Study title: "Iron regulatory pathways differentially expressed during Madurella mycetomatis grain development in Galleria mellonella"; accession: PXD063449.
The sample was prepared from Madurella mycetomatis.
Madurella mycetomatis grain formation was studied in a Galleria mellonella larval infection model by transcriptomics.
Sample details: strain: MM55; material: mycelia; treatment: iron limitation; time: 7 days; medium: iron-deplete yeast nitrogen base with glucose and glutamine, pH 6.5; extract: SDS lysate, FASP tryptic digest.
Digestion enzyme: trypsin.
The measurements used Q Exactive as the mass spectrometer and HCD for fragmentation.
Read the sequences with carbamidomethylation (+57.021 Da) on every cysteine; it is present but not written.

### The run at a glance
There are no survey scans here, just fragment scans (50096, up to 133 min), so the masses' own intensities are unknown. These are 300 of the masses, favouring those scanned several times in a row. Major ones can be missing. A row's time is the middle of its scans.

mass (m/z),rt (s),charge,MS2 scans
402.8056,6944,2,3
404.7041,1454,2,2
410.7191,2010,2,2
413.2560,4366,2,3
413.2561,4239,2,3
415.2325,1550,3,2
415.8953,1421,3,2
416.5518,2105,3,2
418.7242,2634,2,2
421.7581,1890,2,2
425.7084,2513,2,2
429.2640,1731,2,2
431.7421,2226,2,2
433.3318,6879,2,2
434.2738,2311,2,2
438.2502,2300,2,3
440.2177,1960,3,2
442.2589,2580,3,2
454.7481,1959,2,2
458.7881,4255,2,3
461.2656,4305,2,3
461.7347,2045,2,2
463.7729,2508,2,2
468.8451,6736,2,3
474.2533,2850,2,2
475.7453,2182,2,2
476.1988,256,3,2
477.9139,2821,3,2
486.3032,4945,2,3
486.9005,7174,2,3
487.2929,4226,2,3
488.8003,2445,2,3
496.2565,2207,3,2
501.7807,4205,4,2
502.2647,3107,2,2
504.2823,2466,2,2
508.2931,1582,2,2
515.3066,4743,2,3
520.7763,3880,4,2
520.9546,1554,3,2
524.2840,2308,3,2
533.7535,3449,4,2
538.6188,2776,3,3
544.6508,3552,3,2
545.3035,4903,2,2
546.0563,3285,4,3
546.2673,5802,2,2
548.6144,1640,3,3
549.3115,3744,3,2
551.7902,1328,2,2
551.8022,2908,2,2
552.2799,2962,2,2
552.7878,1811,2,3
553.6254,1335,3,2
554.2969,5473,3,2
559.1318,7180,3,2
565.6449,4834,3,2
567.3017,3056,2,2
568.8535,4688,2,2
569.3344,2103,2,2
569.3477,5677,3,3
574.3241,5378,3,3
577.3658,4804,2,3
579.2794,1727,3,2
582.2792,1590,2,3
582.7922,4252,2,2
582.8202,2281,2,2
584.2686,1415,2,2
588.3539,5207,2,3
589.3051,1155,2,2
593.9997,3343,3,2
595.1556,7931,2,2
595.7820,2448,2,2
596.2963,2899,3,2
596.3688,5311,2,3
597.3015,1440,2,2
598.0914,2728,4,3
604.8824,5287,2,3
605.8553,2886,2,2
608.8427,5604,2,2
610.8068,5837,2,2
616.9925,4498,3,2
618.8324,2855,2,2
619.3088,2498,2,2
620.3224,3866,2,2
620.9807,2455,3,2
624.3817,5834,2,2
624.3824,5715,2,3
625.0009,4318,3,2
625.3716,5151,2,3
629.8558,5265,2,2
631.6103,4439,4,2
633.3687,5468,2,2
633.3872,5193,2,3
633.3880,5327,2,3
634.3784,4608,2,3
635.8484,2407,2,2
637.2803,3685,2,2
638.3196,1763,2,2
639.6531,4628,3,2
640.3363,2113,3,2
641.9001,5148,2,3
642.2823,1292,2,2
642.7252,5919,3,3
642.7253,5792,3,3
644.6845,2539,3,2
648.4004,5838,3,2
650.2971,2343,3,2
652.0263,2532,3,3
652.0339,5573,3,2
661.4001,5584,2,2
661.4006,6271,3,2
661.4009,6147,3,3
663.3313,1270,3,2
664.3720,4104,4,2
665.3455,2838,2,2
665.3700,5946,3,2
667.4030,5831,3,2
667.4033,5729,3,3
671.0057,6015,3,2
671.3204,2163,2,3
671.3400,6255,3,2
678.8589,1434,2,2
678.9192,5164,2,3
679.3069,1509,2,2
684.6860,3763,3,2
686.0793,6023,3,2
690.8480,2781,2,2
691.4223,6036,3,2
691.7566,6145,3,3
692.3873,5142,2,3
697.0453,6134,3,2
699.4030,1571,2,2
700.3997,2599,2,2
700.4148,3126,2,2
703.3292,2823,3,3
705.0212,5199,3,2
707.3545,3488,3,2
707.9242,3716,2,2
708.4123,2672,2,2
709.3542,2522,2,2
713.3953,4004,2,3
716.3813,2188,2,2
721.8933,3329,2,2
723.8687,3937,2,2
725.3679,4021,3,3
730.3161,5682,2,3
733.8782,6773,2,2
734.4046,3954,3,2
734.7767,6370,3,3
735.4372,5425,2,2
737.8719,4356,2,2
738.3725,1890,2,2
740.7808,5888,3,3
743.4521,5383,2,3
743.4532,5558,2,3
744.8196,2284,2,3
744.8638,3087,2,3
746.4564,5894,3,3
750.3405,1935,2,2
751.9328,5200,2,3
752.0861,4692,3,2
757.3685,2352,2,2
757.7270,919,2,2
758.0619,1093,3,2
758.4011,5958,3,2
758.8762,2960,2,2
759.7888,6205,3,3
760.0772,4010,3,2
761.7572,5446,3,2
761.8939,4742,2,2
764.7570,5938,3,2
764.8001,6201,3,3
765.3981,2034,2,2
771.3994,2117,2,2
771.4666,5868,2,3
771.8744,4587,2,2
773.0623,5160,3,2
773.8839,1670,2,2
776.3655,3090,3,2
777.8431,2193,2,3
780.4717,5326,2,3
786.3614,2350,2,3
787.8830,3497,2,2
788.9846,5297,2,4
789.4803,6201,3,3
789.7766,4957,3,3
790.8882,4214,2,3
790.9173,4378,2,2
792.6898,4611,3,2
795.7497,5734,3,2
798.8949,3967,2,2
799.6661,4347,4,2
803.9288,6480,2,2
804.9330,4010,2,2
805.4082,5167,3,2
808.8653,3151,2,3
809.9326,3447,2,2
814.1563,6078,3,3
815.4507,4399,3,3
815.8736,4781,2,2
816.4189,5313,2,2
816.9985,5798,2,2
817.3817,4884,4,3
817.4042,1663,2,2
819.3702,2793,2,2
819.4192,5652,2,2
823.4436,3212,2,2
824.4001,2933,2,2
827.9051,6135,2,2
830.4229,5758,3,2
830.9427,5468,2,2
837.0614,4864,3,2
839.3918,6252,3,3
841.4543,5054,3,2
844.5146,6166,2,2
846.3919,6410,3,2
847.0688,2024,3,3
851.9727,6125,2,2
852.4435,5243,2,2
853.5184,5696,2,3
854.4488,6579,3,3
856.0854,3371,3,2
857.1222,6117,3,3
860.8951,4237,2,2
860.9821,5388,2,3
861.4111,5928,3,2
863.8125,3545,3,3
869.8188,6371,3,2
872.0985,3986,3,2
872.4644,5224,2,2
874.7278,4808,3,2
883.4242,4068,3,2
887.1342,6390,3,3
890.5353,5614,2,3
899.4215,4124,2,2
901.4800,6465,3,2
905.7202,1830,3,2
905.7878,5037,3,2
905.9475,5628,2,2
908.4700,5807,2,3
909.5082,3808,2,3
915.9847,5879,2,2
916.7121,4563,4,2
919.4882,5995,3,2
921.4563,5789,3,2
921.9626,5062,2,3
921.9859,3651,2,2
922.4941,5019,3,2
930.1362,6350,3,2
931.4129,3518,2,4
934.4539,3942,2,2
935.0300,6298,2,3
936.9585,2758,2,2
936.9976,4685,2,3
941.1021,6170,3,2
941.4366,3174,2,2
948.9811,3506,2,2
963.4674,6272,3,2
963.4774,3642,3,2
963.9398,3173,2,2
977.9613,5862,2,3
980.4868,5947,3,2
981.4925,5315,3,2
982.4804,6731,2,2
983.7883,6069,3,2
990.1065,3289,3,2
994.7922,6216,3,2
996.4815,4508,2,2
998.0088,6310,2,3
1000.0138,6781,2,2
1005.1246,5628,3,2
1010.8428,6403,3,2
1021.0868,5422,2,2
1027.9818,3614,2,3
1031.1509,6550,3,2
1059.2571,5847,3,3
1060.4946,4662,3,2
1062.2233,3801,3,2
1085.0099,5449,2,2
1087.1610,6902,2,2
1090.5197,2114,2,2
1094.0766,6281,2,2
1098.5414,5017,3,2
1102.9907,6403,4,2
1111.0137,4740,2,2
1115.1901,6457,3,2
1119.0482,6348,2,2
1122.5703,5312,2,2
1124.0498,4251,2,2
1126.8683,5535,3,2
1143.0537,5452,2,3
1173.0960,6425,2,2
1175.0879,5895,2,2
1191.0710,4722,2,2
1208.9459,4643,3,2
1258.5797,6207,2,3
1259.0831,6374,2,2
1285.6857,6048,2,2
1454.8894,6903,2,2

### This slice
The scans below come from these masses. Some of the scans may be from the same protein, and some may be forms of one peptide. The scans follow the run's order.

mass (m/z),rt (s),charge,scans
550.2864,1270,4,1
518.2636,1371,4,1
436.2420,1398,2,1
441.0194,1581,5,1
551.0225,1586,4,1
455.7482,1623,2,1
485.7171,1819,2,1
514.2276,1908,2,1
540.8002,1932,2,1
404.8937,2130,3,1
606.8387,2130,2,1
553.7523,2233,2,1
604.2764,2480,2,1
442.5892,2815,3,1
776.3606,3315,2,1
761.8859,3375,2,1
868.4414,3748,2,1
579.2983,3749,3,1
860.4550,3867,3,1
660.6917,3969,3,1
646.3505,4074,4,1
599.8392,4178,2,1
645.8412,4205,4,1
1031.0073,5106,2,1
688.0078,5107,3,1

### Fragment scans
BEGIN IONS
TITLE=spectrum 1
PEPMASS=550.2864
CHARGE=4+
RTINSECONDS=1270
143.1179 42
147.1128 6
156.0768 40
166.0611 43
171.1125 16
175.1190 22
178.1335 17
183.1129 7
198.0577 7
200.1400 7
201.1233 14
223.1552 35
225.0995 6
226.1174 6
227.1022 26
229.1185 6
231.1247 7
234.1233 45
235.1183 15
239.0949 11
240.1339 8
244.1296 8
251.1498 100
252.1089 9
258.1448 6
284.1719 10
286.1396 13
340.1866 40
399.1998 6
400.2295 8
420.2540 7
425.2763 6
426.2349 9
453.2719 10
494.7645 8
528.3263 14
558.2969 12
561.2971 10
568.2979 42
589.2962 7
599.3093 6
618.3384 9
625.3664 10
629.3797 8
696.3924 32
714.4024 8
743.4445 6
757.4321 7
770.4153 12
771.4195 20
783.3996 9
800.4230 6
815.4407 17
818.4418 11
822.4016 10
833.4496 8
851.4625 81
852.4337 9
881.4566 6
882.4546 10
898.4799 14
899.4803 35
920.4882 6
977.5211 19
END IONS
Marked peaks:
143.1179 a2
147.1128 y1
171.1125 b2
258.1448 a3
286.1396 b3
528.3263 y4
629.3797 y5
757.4321 y6
783.3996 y14++
920.4882 y7
977.5211 y8
What it could be:
* GLDLPHGGHLSHGYQTPQRK: almost certain
From: Serine hydroxymethyltransferase (MMYC01_205731, A0A175W0X3)

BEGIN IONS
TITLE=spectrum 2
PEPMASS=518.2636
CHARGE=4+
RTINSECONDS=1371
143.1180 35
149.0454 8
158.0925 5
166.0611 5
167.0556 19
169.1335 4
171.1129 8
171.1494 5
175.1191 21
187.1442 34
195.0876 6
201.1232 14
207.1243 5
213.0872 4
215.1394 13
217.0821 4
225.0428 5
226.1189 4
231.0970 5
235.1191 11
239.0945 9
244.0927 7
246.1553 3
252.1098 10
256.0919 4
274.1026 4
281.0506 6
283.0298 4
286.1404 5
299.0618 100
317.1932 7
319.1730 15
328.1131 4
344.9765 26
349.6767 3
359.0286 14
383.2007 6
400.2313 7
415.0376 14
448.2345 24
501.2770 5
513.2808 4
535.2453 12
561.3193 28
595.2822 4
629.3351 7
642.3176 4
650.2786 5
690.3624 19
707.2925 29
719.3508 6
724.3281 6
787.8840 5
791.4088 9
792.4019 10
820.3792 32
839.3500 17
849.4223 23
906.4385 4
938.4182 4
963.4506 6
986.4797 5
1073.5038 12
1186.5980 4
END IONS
Against scan 1, this peptide measures about 128.09 Da lighter. Shared peaks include scan 1's b2 and b3. Moved by the same mass: scan 1's y4 to 400.2313 (y3 here), y5 to 501.2770 (y4 here), y6 to 629.3351 (y5 here), y7 to 792.4019 (y6 here), y8 to 849.4223 (y7 here).
Marked peaks:
143.1180 a2
158.0925 y1-NH3
171.1129 b2
175.1191 y1
252.1098 internal HGG
286.1404 b3
383.2007 y3-NH3
400.2313 y3
501.2770 y4
629.3351 y5
690.3624 b7
719.3508 y13++
787.8840 y14++
792.4019 y6
849.4223 y7
986.4797 y8
1073.5038 y9
1186.5980 y10
What it could be:
* GLDLPHGGHLSHGYQTPQR: almost certain
From: Serine hydroxymethyltransferase (MMYC01_205731, A0A175W0X3)

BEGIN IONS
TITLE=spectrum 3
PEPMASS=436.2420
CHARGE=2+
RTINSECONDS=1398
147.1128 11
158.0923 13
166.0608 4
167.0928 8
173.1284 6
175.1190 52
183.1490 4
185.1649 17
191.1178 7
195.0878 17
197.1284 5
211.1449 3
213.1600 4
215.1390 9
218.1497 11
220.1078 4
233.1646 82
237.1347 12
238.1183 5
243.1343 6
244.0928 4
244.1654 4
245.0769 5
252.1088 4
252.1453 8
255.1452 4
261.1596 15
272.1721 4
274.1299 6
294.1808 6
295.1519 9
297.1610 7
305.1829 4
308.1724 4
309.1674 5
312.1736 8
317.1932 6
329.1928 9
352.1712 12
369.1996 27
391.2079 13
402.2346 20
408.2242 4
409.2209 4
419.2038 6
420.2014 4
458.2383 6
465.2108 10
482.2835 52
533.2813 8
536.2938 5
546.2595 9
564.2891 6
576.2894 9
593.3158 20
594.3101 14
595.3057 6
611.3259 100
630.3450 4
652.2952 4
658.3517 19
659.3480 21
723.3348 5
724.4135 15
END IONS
Marked peaks:
158.0923 y1-NH3
167.0928 internal GH-CO
175.1190 y1
195.0878 internal GH
215.1390 internal IE-CO
233.1646 a2
243.1343 internal IE
261.1596 b2
295.1519 y2-NH3
297.1610 y5-H2O++
308.1724 internal LGH
352.1712 y3-NH3
369.1996 y3
482.2835 y4
593.3158 y5-H2O
611.3259 y5
724.4135 y6
What it could be:
* FIELGHR: almost certain
From: Serine hydroxymethyltransferase (MMYC01_205731, A0A175W0X3)

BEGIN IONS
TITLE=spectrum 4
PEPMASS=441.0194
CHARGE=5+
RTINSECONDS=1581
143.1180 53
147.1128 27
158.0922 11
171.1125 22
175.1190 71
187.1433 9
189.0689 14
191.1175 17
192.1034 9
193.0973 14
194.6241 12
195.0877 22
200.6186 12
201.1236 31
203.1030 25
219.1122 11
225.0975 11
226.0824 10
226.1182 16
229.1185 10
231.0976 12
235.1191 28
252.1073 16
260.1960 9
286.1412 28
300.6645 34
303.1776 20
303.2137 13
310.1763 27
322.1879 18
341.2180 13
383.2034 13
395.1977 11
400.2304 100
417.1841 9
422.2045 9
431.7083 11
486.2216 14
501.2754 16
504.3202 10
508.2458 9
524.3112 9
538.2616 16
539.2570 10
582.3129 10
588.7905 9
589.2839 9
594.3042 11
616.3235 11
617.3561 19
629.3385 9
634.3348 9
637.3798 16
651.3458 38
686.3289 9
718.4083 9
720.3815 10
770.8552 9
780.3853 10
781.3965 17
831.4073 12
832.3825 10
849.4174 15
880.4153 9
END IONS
Compared with scan 2, this peptide measures about 131.04 Da heavier. Shared peaks include that scan's y1, y3, y4, y5 and y7. Moved by the same mass: that scan's b3 to 417.1841 (b4 here).
Marked peaks:
158.0922 y1-NH3
175.1190 y1
189.0689 b2
192.1034 y3-NH3++
200.6186 y3++
252.1073 internal HGG
286.1412 internal GLD
303.1776 y2
383.2034 y3-NH3
400.2304 y3
417.1841 b4
486.2216 internal PHGGH
501.2754 y4
508.2458 b10++
629.3385 y5
831.4073 y7-H2O
832.3825 y7-NH3
849.4174 y7
What it could be:
* MGLDLPHGGHLSHGYQTPQR: highly likely
From: Serine hydroxymethyltransferase (MMYC01_205731, A0A175W0X3)

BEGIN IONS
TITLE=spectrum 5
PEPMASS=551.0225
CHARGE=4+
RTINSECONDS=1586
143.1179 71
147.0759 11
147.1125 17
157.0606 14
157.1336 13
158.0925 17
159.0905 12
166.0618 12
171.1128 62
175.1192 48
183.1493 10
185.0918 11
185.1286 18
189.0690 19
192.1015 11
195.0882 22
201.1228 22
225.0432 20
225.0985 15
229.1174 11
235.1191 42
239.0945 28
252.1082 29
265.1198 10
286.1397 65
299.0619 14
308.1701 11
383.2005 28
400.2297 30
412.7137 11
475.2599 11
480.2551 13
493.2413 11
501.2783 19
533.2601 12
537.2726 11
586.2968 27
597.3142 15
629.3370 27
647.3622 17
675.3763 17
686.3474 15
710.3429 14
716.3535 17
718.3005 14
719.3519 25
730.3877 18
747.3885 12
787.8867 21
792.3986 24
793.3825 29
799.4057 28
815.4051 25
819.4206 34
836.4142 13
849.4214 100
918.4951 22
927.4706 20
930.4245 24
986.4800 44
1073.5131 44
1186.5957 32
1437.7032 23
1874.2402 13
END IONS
The same neutral mass as scan 4, in a different charge state and at about the same time. Recurring here: that scan's b2, y1, y3, y4, y5 and y7.
Marked peaks:
158.0925 y1-NH3
175.1192 y1
189.0690 b2
252.1082 internal HGG
286.1397 internal GLD
308.1701 internal GHL
383.2005 y3-NH3
400.2297 y3
501.2783 y4
629.3370 y5
710.3429 y13-H2O++
719.3519 y13++
787.8867 y14++
792.3986 y6
836.4142 y15++
849.4214 y7
986.4800 y8
1073.5131 y9
1186.5957 y10
1437.7032 y13
What it could be:
* MGLDLPHGGHLSHGYQTPQR: almost certain
From: Serine hydroxymethyltransferase (MMYC01_205731, A0A175W0X3)

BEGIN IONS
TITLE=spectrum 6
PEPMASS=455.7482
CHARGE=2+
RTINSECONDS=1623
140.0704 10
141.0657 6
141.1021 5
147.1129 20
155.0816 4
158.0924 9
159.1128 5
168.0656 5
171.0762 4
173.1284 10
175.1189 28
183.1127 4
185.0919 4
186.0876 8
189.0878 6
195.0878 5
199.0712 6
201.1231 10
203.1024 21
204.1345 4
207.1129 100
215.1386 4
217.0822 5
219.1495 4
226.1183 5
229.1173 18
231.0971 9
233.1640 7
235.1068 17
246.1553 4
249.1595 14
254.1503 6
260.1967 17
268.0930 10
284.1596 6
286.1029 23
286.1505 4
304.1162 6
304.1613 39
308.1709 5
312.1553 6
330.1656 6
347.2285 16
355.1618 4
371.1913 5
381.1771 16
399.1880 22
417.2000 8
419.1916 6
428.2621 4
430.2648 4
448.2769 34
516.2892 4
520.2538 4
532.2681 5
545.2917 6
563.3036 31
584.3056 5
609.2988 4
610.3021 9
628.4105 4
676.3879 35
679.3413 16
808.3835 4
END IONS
Marked peaks:
147.1129 y1
207.1129 a2
235.1068 b2
260.1967 y2
286.1029 internal DTS-H2O
304.1162 internal DTS
312.1553 internal IDT-H2O
330.1656 internal IDT
347.2285 y3
417.2000 internal IDTS
430.2648 y4-H2O
448.2769 y4
545.2917 y5-H2O
563.3036 y5
676.3879 y6
What it could be:
* AYIDTSIK: almost certain
From: Serine hydroxymethyltransferase (MMYC01_205731, A0A175W0X3)

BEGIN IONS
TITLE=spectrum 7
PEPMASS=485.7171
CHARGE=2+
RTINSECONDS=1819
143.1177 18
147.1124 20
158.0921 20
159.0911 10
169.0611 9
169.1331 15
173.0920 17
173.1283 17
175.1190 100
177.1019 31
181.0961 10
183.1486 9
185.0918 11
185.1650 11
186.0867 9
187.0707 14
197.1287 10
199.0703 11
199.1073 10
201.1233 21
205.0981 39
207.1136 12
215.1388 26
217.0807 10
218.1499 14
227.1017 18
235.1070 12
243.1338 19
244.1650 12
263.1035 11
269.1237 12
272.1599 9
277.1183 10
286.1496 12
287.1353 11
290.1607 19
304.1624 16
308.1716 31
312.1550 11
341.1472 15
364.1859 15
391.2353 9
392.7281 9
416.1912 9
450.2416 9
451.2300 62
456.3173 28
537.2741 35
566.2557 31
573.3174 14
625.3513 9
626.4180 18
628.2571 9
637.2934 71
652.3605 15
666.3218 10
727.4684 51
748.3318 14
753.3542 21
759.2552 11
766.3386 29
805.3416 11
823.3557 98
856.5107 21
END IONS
Marked peaks:
158.0921 y1-NH3
169.0611 internal GE-H2O
175.1190 y1
177.1019 a2
187.0707 internal GE
205.0981 b2
235.1070 internal DF-CO
263.1035 internal DF
277.1183 internal FE
286.1496 y2-H2O
287.1353 y2-NH3
304.1624 y2
451.2300 y3
566.2557 y4
637.2934 y5
748.3318 y6-H2O
766.3386 y6
805.3416 y7-H2O
823.3557 y7
What it could be:
* FGEADFER: almost certain
From: Serine hydroxymethyltransferase (MMYC01_205731, A0A175W0X3)

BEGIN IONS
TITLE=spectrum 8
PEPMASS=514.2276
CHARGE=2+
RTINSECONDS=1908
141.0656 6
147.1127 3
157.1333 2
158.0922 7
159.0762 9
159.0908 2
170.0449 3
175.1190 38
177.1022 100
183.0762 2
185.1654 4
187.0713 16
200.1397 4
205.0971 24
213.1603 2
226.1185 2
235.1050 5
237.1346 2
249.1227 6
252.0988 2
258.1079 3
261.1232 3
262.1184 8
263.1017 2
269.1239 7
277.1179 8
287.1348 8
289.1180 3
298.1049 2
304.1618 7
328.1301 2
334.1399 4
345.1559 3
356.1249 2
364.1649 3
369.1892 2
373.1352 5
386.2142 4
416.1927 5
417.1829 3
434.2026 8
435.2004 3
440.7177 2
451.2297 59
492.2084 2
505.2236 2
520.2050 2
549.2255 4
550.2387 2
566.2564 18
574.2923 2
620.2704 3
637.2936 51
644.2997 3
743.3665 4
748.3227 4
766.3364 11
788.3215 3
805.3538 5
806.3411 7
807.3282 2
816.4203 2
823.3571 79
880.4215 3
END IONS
Against scan 7, the neutral mass is about 57.02 Da heavier. Shared peaks include scan 7's y1, y2, y3, y4, y5, y6 and y7. Moved by the same mass: scan 7's b2 to 262.1184 (b3 here).
Marked peaks:
158.0922 y1-NH3
159.0762 internal GE-CO
175.1190 y1
177.1022 a2
187.0713 internal GE
205.0971 b2
249.1227 internal FE-CO
258.1079 internal GEA
262.1184 b3
263.1017 internal DF
277.1179 internal FE
287.1348 y2-NH3
304.1618 y2
334.1399 internal FGE
373.1352 internal GEAD
434.2026 y3-NH3
451.2297 y3
505.2236 p-H2O++
549.2255 y4-NH3
566.2564 y4
620.2704 y5-NH3
637.2936 y5
748.3227 y6-H2O
766.3364 y6
805.3538 y7-H2O
823.3571 y7
What it could be:
* GFGEADFER: almost certain
From: Serine hydroxymethyltransferase (MMYC01_205731, A0A175W0X3)

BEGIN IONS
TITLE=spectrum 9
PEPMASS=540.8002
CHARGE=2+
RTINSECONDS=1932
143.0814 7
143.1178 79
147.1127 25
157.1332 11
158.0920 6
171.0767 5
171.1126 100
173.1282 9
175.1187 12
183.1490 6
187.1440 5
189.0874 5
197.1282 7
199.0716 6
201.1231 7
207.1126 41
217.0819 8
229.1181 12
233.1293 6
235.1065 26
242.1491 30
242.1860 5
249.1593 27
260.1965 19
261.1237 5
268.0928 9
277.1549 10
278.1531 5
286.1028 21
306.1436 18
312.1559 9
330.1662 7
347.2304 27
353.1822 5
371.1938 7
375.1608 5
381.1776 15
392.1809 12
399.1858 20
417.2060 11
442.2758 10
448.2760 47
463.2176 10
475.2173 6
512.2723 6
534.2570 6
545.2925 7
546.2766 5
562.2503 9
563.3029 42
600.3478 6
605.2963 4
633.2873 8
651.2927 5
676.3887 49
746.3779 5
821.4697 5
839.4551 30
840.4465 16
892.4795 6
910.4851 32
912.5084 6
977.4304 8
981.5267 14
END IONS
Against scan 6, the neutral mass is about 170.10 Da heavier. The peaks in common include scan 6's y1, y2, y3, y4, y5 and y6.
Marked peaks:
143.0814 internal AA
143.1178 a2
147.1127 y1
171.0767 internal TS-H2O
171.1126 b2
173.1282 internal SI-CO
189.0874 internal TS
199.0716 internal DT-H2O
201.1231 internal SI
207.1126 internal AY-CO
217.0819 internal DT
229.1181 internal ID
235.1065 internal AY
242.1491 b3
242.1860 y2-H2O
249.1593 internal YI-CO
260.1965 y2
277.1549 internal YI
306.1436 internal AAY
312.1559 internal IDT-H2O
330.1662 internal IDT
347.2304 y3
392.1809 internal YID
448.2760 y4
463.2176 internal AYID
545.2925 y5-H2O
546.2766 y5-NH3
563.3029 y5
676.3887 y6
839.4551 y7
892.4795 y8-H2O
910.4851 y8
981.5267 y9
What it could be:
* VAAYIDTSIK: almost certain
From: Serine hydroxymethyltransferase (MMYC01_205731, A0A175W0X3)

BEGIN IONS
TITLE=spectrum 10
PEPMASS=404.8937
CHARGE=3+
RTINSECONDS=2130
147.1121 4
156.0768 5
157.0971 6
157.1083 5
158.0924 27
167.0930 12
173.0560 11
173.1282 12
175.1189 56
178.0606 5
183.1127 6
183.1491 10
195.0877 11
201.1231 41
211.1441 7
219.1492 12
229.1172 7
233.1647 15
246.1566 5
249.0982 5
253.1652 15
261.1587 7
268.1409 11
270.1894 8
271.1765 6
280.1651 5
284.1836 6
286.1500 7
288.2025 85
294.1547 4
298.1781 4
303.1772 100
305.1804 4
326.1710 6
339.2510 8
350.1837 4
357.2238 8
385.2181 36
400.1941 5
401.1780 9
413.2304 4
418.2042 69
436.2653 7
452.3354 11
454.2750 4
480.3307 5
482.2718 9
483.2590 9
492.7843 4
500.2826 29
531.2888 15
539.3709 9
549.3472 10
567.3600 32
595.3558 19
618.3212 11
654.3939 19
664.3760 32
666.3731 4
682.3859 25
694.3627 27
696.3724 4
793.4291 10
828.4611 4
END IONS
Marked peaks:
157.1083 y1-H2O
158.0924 y1-NH3
173.0560 internal DG
175.1189 y1
183.1491 internal PL-CO
201.1231 a2
211.1441 internal PL
229.1172 b2
246.1566 y2
286.1500 y3-NH3
298.1781 b5++
303.1772 y3
357.2238 a3
385.2181 b3
400.1941 y4-H2O
401.1780 y4-NH3
418.2042 y4
454.2750 a4
480.3307 internal LRPL
482.2718 b4
492.7843 y9++
531.2888 y5
567.3600 a5
595.3558 b5
618.3212 y6
654.3939 a6
664.3760 b6-H2O
682.3859 b6
828.4611 y8
What it could be:
* DLRPLSLDGAR: almost certain
From: Serine hydroxymethyltransferase (MMYC01_205731, A0A175W0X3)

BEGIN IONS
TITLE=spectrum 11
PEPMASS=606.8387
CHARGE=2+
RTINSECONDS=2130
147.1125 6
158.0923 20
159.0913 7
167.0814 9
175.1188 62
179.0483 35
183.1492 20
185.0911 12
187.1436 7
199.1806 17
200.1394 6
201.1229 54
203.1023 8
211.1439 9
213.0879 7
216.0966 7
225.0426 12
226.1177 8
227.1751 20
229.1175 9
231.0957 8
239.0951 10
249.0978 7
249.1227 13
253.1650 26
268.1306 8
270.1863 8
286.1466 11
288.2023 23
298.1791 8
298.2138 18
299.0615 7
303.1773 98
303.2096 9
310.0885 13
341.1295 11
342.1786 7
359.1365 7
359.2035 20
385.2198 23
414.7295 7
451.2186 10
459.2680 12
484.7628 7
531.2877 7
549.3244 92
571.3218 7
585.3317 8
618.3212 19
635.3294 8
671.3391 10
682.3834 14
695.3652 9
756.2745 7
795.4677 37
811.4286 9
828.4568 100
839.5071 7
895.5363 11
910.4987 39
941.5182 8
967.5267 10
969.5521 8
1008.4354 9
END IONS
The same neutral mass as scan 10, at another charge and at about the same time. Recurring here: scan 10's b3, b5++, b6, y1, y3, y5, y6 and y8.
Marked peaks:
158.0923 y1-NH3
175.1188 y1
183.1492 internal PL-CO
201.1229 a2
211.1439 internal PL
229.1175 b2
286.1466 y3-NH3
298.1791 b5++
303.1773 y3
385.2198 b3
414.7295 y8++
531.2877 y5
549.3244 y10++
618.3212 y6
682.3834 b6
795.4677 b7
811.4286 y8-NH3
828.4568 y8
910.4987 b8
967.5267 b9
What it could be:
* DLRPLSLDGAR: almost certain
From: Serine hydroxymethyltransferase (MMYC01_205731, A0A175W0X3)

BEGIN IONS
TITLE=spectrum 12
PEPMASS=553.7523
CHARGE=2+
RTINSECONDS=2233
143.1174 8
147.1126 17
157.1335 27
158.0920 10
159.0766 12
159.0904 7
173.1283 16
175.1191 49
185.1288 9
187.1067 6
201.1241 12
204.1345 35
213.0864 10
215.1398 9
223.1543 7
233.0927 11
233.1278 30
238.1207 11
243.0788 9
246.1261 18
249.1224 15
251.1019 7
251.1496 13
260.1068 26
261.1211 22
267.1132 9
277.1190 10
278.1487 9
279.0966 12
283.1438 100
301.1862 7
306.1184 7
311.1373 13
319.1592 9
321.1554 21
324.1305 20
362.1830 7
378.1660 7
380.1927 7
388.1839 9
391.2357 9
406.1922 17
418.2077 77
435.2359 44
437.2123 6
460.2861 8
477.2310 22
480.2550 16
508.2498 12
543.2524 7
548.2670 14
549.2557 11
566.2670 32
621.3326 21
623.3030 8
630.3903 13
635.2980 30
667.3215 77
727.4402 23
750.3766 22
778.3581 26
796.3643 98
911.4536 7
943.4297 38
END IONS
Marked peaks:
158.0920 y1-NH3
175.1191 y1
233.0927 internal TM
233.1278 internal PY-CO
249.1224 internal FE-CO
261.1211 internal PY
277.1190 internal FE
283.1438 a2
311.1373 b2
321.1554 y2-NH3
378.1660 internal FET
418.2077 y3-NH3
435.2359 y3
548.2670 y4-H2O
549.2557 y4-NH3
566.2670 y4
667.3215 y5
778.3581 y6-H2O
796.3643 y6
943.4297 y7
What it could be:
* YFETMPYR: almost certain
From: Serine hydroxymethyltransferase (MMYC01_205731, A0A175W0X3)

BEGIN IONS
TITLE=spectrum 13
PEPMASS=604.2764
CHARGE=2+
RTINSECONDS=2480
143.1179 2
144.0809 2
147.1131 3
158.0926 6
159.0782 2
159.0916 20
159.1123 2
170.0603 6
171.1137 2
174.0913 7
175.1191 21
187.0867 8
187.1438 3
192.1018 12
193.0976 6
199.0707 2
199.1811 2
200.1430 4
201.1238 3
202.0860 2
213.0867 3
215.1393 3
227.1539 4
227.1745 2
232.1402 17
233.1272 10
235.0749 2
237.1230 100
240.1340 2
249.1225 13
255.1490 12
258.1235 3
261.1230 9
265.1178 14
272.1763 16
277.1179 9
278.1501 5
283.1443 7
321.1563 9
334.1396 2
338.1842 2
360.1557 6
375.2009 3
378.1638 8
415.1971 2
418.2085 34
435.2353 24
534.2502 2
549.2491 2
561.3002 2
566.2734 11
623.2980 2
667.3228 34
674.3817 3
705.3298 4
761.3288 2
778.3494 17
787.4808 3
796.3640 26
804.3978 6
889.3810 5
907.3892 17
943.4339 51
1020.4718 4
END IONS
Compared with scan 12, the neutral mass is about 101.05 Da heavier. Shared peaks include scan 12's y1, y3, y4, y5, y6 and y7.
Marked peaks:
158.0926 y1-NH3
175.1191 y1
233.1272 internal PY-CO
237.1230 a2
249.1225 internal FE-CO
261.1230 internal PY
265.1178 b2
277.1179 internal FE
321.1563 y2-NH3
338.1842 y2
360.1557 internal FET-H2O
378.1638 internal FET
418.2085 y3-NH3
435.2353 y3
549.2491 y4-NH3
566.2734 y4
667.3228 y5
778.3494 y6-H2O
796.3640 y6
943.4339 y7
What it could be:
* TYFETMPYR: almost certain
From: Serine hydroxymethyltransferase (MMYC01_205731, A0A175W0X3)

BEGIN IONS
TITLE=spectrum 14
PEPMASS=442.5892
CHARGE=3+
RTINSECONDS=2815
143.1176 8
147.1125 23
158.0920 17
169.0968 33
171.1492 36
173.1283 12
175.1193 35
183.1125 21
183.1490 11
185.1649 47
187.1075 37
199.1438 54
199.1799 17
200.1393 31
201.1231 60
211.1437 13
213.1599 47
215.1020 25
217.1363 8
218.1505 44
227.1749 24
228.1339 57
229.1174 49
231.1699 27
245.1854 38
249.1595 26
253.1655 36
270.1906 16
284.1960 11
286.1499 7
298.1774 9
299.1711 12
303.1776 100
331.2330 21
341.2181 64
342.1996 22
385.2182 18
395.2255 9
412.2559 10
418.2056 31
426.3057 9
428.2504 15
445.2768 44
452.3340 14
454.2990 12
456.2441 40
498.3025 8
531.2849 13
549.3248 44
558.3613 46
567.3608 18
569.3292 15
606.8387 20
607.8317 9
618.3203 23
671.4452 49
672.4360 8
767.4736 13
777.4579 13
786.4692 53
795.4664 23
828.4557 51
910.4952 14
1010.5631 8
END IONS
Relative to scan 11, the neutral mass is about 113.08 Da heavier. Recurring here: that scan's y1, y3, y5, y6, y8 and y10++. Shifted by that mass: scan 11's b2 to 342.1996 (b3 here), b3 to 498.3025 (b4 here), b6 to 795.4664 (b7 here).
Marked peaks:
158.0920 y1-NH3
175.1193 y1
201.1231 a2
229.1174 b2
286.1499 y3-NH3
298.1774 b5++
303.1776 y3
342.1996 b3
385.2182 internal DLR
418.2056 y4
498.3025 b4
531.2849 y5
549.3248 y10++
606.8387 y11++
618.3203 y6
767.4736 a7
777.4579 b7-H2O
795.4664 b7
828.4557 y8
What it could be:
* LDLRPLSLDGAR: almost certain
From: Serine hydroxymethyltransferase (MMYC01_205731, A0A175W0X3)

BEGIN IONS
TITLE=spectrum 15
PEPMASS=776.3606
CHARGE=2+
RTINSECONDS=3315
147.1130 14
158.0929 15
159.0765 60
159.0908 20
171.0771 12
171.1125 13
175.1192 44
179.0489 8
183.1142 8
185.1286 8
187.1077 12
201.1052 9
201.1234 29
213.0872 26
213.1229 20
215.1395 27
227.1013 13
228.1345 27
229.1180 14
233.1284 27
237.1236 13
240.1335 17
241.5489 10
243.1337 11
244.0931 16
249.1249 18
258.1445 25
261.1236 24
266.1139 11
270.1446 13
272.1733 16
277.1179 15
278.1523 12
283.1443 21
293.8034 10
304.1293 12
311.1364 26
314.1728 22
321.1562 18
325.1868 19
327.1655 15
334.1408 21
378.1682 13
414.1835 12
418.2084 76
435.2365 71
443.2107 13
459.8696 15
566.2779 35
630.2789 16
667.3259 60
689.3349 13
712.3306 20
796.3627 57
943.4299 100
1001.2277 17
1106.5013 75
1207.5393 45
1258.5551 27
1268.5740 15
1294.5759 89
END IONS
Compared with scan 13, the neutral mass is about 344.17 Da heavier. The peaks in common include that scan's y1, y3, y4, y5, y6 and y7.
Marked peaks:
158.0929 y1-NH3
159.0765 b2
171.1125 internal AV
175.1192 y1
187.1077 internal VS
233.1284 internal PY-CO
240.1335 b3-H2O
249.1249 internal FE-CO
258.1445 b3
261.1236 internal PY
277.1179 internal FE
321.1562 y2-NH3
327.1655 b4-H2O
378.1682 internal FET
418.2084 y3-NH3
435.2365 y3
566.2779 y4
667.3259 y5
796.3627 y6
943.4299 y7
1106.5013 y8
1207.5393 y9
1294.5759 y10
What it could be:
* SAVSTYFETMPYR: almost certain
From: Serine hydroxymethyltransferase (MMYC01_205731, A0A175W0X3)

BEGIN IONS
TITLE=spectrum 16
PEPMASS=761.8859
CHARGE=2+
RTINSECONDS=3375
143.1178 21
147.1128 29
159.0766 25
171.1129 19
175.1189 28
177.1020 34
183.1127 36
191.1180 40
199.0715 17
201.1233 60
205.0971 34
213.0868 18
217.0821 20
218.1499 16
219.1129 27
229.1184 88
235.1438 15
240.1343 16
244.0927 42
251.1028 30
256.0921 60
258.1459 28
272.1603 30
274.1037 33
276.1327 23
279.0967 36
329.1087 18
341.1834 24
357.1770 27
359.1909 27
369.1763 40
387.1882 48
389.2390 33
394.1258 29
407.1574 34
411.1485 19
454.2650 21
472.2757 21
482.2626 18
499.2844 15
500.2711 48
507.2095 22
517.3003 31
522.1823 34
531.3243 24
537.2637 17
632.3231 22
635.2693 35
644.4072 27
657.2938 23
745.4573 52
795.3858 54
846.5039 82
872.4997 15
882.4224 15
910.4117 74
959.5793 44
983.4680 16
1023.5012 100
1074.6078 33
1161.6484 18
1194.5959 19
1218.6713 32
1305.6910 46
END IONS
Marked peaks:
147.1128 y1
201.1233 a2
229.1184 b2
256.0921 internal DTG-H2O
258.1459 y2-H2O
272.1603 internal TGI
274.1037 internal DTG
357.1770 internal DQL
359.1909 a4
369.1763 b4-H2O
387.1882 b4
389.2390 y3
394.1258 internal DYD
407.1574 internal YDQ
472.2757 a5
482.2626 b5-H2O
499.2844 y4-H2O
500.2711 b5
507.2095 internal IDYD
517.3003 y4
522.1823 internal DYDQ
632.3231 y5
795.3858 y6
910.4117 y7
1023.5012 y8
What it could be:
* LDTGIIDYDQLEK: almost certain
From: Serine hydroxymethyltransferase (MMYC01_205731, A0A175W0X3)

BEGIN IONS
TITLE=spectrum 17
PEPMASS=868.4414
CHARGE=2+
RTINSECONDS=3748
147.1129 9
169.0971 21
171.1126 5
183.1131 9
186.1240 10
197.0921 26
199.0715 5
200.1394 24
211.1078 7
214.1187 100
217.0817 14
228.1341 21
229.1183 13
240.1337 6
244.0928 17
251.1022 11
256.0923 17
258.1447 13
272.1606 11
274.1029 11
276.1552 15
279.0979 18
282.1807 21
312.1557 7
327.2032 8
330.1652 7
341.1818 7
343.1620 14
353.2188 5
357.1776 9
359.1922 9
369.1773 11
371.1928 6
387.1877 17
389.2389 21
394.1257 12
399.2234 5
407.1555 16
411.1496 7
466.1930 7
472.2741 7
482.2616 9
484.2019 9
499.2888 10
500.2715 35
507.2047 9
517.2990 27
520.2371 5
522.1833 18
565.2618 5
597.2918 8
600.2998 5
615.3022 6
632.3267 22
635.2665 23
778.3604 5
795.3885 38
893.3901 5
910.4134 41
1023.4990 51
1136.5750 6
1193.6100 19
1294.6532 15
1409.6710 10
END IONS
Compared with scan 16, this peptide measures about 213.11 Da heavier. The peaks in common include scan 16's y1, y3, y4, y5, y6, y7 and y8. Shifted by that mass: that scan's b4 to 600.2998 (b6 here).
Marked peaks:
147.1129 y1
171.1126 internal GI
186.1240 a2
197.0921 b2-NH3
199.0715 internal DT-H2O
200.1394 internal NL-CO
214.1187 b2
217.0817 internal DT
228.1341 internal NL
229.1183 internal LD
244.0928 internal DQ
251.1022 internal DY-CO
256.0923 internal DTG-H2O
258.1447 y2-H2O
272.1606 internal TGI
274.1029 internal DTG
276.1552 y2
279.0979 internal DY
312.1557 internal LDT-H2O
327.2032 b3
330.1652 internal LDT
343.1620 internal NLD
357.1776 internal DQL
371.1928 internal QLE
387.1877 internal LDTG
389.2389 y3
394.1257 internal DYD
399.2234 internal GIID
407.1555 internal YDQ
499.2888 y4-H2O
500.2715 y4-NH3
507.2047 internal IDYD
517.2990 y4
520.2371 internal YDQL
522.1833 internal DYDQ
600.2998 b6
615.3022 y5-NH3
632.3267 y5
778.3604 y6-NH3
795.3885 y6
893.3901 y7-NH3
910.4134 y7
1023.4990 y8
1136.5750 y9
1193.6100 y10
1294.6532 y11
1409.6710 y12
What it could be:
* VNLDTGIIDYDQLEK: almost certain
From: Serine hydroxymethyltransferase (MMYC01_205731, A0A175W0X3)

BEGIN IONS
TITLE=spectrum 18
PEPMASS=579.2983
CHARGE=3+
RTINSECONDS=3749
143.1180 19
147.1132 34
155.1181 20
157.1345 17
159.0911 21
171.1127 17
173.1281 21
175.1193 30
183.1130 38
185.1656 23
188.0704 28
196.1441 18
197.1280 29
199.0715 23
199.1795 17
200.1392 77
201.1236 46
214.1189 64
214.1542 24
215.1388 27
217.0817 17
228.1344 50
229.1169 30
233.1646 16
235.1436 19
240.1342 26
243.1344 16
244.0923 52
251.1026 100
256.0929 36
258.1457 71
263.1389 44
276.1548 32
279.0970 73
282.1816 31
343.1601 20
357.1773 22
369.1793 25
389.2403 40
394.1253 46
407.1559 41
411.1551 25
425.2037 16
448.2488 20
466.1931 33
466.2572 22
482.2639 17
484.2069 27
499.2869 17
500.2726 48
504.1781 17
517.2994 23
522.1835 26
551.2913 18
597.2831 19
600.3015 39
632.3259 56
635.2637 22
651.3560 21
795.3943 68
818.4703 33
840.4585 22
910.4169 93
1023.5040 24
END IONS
The same neutral mass as scan 17, at another charge and at about the same time. Shared peaks include that scan's y1, y2, y3, y4, y5, y6, y7 and y8.
Marked peaks:
147.1132 y1
214.1189 b2
258.1457 y2-H2O
276.1548 y2
343.1601 internal NLD
357.1773 internal DQL
389.2403 y3
394.1253 internal DYD
407.1559 internal YDQ
425.2037 b4-NH3
499.2869 y4-H2O
500.2726 y4-NH3
517.2994 y4
522.1835 internal DYDQ
600.3015 b6
632.3259 y5
795.3943 y6
910.4169 y7
1023.5040 y8
What it could be:
* VNLDTGIIDYDQLEK: almost certain
From: Serine hydroxymethyltransferase (MMYC01_205731, A0A175W0X3)

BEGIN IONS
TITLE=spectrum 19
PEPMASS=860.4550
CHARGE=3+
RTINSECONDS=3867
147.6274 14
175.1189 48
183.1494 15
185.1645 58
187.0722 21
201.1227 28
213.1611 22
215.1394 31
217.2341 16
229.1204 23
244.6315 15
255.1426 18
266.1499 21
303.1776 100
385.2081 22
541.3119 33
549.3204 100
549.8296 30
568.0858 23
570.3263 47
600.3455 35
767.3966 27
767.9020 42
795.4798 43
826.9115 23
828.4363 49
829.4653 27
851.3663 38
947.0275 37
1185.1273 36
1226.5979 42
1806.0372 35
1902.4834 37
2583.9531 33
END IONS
Against scan 14, this peptide measures about 1253.60 Da heavier. Recurring here: that scan's y1, y3 and y10++.
Marked peaks:
175.1189 y1
185.1645 a2
213.1611 b2
266.1499 y5++
303.1776 y3
549.3204 y10++
947.0275 y17++
1806.0372 y16
What it could be:
* LVSNGTDSHMVLLDLRPLSLDGAR: highly likely
From: Serine hydroxymethyltransferase (MMYC01_205731, A0A175W0X3)

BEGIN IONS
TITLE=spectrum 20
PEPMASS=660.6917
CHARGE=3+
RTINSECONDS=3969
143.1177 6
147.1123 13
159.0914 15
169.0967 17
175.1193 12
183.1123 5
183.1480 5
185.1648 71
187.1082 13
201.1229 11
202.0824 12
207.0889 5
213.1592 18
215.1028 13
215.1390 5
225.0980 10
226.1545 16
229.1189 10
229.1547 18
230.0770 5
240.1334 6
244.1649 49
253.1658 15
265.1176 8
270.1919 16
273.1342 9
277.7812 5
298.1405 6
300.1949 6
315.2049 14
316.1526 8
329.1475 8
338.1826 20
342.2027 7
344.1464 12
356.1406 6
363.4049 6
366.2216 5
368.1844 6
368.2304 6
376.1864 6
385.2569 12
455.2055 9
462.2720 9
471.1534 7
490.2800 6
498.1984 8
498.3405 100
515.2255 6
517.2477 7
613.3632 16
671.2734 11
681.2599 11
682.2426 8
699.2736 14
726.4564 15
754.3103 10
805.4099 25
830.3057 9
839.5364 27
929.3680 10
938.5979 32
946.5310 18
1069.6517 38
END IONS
Marked peaks:
185.1648 a2
213.1592 b2
229.1547 y2
300.1949 b3
342.2027 internal LLD
356.1406 internal SHM
368.2304 y3-NH3
385.2569 y3
455.2055 internal SHMV
498.3405 y4
613.3632 y5
726.4564 y6
839.5364 y7
938.5979 y8
1069.6517 y9
What it could be:
* LVSNGTDSHMVLLDLRPL: almost certain
From: Serine hydroxymethyltransferase (MMYC01_205731, A0A175W0X3)

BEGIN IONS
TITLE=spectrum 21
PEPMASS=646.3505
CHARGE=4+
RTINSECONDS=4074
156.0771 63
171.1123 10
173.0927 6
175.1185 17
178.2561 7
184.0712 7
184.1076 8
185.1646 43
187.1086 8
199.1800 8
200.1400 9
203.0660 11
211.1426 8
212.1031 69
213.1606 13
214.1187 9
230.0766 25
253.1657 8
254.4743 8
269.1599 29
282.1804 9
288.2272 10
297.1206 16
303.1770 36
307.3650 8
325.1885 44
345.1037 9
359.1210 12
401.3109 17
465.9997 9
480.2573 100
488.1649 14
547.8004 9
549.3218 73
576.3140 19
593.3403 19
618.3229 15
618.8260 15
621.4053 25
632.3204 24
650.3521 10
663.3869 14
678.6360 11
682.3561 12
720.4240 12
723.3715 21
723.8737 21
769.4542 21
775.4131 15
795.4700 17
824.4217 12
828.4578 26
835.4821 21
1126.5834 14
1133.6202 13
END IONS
Marked peaks:
175.1185 y1
185.1646 a2
213.1606 b2
282.1804 b3-H2O
303.1770 y3
549.3218 y10++
618.3229 y6
663.3869 y12++
769.4542 y14++
828.4578 y8
What it could be:
* LVSNGTDSHMVLLDLRPLSLDGAR at M+3: highly likely
From: Serine hydroxymethyltransferase (MMYC01_205731, A0A175W0X3)

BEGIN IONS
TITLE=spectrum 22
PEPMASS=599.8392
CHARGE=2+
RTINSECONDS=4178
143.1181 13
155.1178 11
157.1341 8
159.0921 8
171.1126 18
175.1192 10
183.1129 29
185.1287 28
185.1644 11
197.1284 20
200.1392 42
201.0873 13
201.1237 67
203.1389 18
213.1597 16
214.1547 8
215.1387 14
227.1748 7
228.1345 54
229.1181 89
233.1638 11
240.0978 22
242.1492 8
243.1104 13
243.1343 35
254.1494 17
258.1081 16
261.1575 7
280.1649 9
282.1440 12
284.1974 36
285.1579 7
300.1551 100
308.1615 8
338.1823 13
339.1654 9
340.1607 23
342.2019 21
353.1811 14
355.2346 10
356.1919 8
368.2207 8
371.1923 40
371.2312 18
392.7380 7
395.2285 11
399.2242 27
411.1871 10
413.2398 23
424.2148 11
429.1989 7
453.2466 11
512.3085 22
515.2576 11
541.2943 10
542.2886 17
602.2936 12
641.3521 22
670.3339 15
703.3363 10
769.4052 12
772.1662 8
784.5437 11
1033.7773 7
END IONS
Marked peaks:
185.1287 y2-H2O
201.1237 a2
203.1389 y2
229.1181 b2
282.1440 b3-H2O
284.1974 internal AVL
300.1551 b3
342.2019 internal VLE
353.1811 internal LEQ-H2O
356.1919 internal QIN
371.1923 internal LEQ
371.2312 a4
399.2242 b4
413.2398 y4-NH3
512.3085 b5
541.2943 y5-NH3
641.3521 b6
670.3339 y6-NH3
769.4052 b7
What it could be:
* VEAVLEQINIA: almost certain
From: Serine hydroxymethyltransferase (MMYC01_205731, A0A175W0X3)

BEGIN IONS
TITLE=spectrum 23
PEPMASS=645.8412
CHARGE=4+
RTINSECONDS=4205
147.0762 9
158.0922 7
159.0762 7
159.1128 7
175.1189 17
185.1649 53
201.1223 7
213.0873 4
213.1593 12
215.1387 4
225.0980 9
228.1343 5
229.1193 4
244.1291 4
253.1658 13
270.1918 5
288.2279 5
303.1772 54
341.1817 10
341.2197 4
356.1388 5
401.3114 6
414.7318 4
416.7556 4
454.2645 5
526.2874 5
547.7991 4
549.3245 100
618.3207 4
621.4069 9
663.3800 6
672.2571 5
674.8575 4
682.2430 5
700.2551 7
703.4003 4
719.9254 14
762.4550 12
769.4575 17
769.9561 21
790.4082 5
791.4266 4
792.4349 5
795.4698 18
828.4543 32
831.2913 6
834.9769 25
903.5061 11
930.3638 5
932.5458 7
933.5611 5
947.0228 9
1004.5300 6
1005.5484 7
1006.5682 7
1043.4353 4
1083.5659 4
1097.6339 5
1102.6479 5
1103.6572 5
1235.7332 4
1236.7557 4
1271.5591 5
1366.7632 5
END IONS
Relative to scan 19, this peptide measures about 0.99 Da heavier. Shared peaks include that scan's b2, y1, y3, y10++ and y17++.
Marked peaks:
158.0922 y1-NH3
159.0762 internal GT
175.1189 y1
185.1649 a2
201.1223 internal LS
213.1593 b2
225.0980 internal SH
229.1193 internal LD
270.1918 internal LR
303.1772 y3
356.1388 internal SHM
414.7318 y8++
526.2874 internal PLSLD
549.3245 y10++
618.3207 y6
663.3800 y12++
719.9254 y13++
769.4575 y14++
769.9561 y14++ iso1
828.4543 y8
834.9769 y15++
903.5061 y16++
947.0228 y17++
1004.5300 y18++
1083.5659 y20++
1097.6339 y10
What it could be:
* LVSN(deam)GTDSHMVLLDLRPLSLDGAR: highly likely
From: Serine hydroxymethyltransferase (MMYC01_205731, A0A175W0X3)

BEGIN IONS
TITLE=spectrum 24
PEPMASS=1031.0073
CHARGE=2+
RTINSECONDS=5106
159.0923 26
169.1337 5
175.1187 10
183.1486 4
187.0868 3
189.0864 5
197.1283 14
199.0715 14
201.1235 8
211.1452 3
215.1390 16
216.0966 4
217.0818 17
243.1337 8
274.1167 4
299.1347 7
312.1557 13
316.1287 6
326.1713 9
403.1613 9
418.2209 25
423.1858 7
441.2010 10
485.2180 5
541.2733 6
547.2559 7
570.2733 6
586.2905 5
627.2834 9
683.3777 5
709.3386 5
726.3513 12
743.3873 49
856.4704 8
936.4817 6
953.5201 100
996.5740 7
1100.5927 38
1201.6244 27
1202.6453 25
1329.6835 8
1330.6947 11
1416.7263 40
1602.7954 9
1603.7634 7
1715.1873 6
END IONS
Marked peaks:
159.0923 W immonium
169.1337 internal PV-CO
175.1187 y1
183.1486 internal PL-CO
189.0864 internal SE-CO
197.1283 internal PV
199.0715 internal SE-H2O
201.1235 internal IS
211.1452 internal PL
215.1390 a2
216.0966 internal SQ
217.0818 internal SE
243.1337 b2
274.1167 internal WS
312.1557 b3-H2O
316.1287 internal EW
326.1713 internal PVE
403.1613 internal SEW
418.2209 y3
441.2010 b4-H2O
547.2559 y4
627.2834 b5-H2O
726.3513 y6-NH3
743.3873 y6
856.4704 y7
936.4817 y8-NH3
953.5201 y8
1100.5927 y9
1201.6244 y10
1329.6835 y11
1330.6947 y11 iso1
1416.7263 y12
1602.7954 y13
What it could be:
* EISEWSQTFPLPVEGWR: almost certain
From: Serine hydroxymethyltransferase (MMYC01_205731, A0A175W0X3)

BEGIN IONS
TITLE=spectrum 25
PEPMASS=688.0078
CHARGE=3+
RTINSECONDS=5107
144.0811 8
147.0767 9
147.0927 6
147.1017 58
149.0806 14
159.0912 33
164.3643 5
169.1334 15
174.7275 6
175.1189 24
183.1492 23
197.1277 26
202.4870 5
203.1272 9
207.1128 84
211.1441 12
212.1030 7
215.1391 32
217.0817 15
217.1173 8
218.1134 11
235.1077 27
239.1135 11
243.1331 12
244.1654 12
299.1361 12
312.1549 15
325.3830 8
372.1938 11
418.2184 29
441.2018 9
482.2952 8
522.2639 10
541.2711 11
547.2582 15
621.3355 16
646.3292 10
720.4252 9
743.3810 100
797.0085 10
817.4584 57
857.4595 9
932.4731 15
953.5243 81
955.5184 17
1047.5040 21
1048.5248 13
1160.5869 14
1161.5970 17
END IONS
Marked peaks:
159.0912 W immonium
175.1189 y1
215.1391 a2
243.1331 b2
312.1549 b3-H2O
372.1938 y6++
418.2184 y3
547.2582 y4
646.3292 y5
743.3810 y6
953.5243 y8
What it could be:
* EISEWSQTFPLPVEGWR at M+1: highly likely
From: Serine hydroxymethyltransferase (MMYC01_205731, A0A175W0X3)

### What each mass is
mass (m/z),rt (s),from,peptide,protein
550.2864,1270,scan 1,GLDLPHGGHLSHGYQTPQRK,Serine hydroxymethyltransferase (A0A175W0X3)
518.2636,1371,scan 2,GLDLPHGGHLSHGYQTPQR,Serine hydroxymethyltransferase (A0A175W0X3)
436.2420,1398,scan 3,FIELGHR,Serine hydroxymethyltransferase (A0A175W0X3)
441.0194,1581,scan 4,MGLDLPHGGHLSHGYQTPQR,Serine hydroxymethyltransferase (A0A175W0X3)
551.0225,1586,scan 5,MGLDLPHGGHLSHGYQTPQR,Serine hydroxymethyltransferase (A0A175W0X3)
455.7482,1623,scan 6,AYIDTSIK,Serine hydroxymethyltransferase (A0A175W0X3)
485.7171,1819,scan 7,FGEADFER,Serine hydroxymethyltransferase (A0A175W0X3)
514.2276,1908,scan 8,GFGEADFER,Serine hydroxymethyltransferase (A0A175W0X3)
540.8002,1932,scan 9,VAAYIDTSIK,Serine hydroxymethyltransferase (A0A175W0X3)
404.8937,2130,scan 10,DLRPLSLDGAR,Serine hydroxymethyltransferase (A0A175W0X3)
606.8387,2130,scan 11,DLRPLSLDGAR,Serine hydroxymethyltransferase (A0A175W0X3)
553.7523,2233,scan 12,YFETMPYR,Serine hydroxymethyltransferase (A0A175W0X3)
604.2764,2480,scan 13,TYFETMPYR,Serine hydroxymethyltransferase (A0A175W0X3)
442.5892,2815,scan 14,LDLRPLSLDGAR,Serine hydroxymethyltransferase (A0A175W0X3)
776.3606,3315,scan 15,SAVSTYFETMPYR,Serine hydroxymethyltransferase (A0A175W0X3)
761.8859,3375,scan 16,LDTGIIDYDQLEK,Serine hydroxymethyltransferase (A0A175W0X3)
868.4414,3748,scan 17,VNLDTGIIDYDQLEK,Serine hydroxymethyltransferase (A0A175W0X3)
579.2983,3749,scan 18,VNLDTGIIDYDQLEK,Serine hydroxymethyltransferase (A0A175W0X3)
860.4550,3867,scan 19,LVSNGTDSHMVLLDLRPLSLDGAR,Serine hydroxymethyltransferase (A0A175W0X3)
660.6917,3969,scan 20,LVSNGTDSHMVLLDLRPL,Serine hydroxymethyltransferase (A0A175W0X3)
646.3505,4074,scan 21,LVSNGTDSHMVLLDLRPLSLDGAR at M+3,Serine hydroxymethyltransferase (A0A175W0X3)
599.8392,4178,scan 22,VEAVLEQINIA,Serine hydroxymethyltransferase (A0A175W0X3)
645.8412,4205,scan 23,LVSN(deam)GTDSHMVLLDLRPLSLDGAR,Serine hydroxymethyltransferase (A0A175W0X3)
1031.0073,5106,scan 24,EISEWSQTFPLPVEGWR,Serine hydroxymethyltransferase (A0A175W0X3)
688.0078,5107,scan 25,EISEWSQTFPLPVEGWR at M+1,Serine hydroxymethyltransferase (A0A175W0X3)

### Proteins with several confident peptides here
- Scans 1, 2, 3, 4, 5, 6, 7, 8, 9, 10, 11, 12, 13, 14, 15, 16, 17, 18, 19, 20, 21, 22, 23, 24 and 25: 19 peptides of Serine hydroxymethyltransferase (MMYC01_205731, A0A175W0X3). These scans cover residues 131-151, 153-180, 334-375, 404-422 and 459-475 of its 480 residues.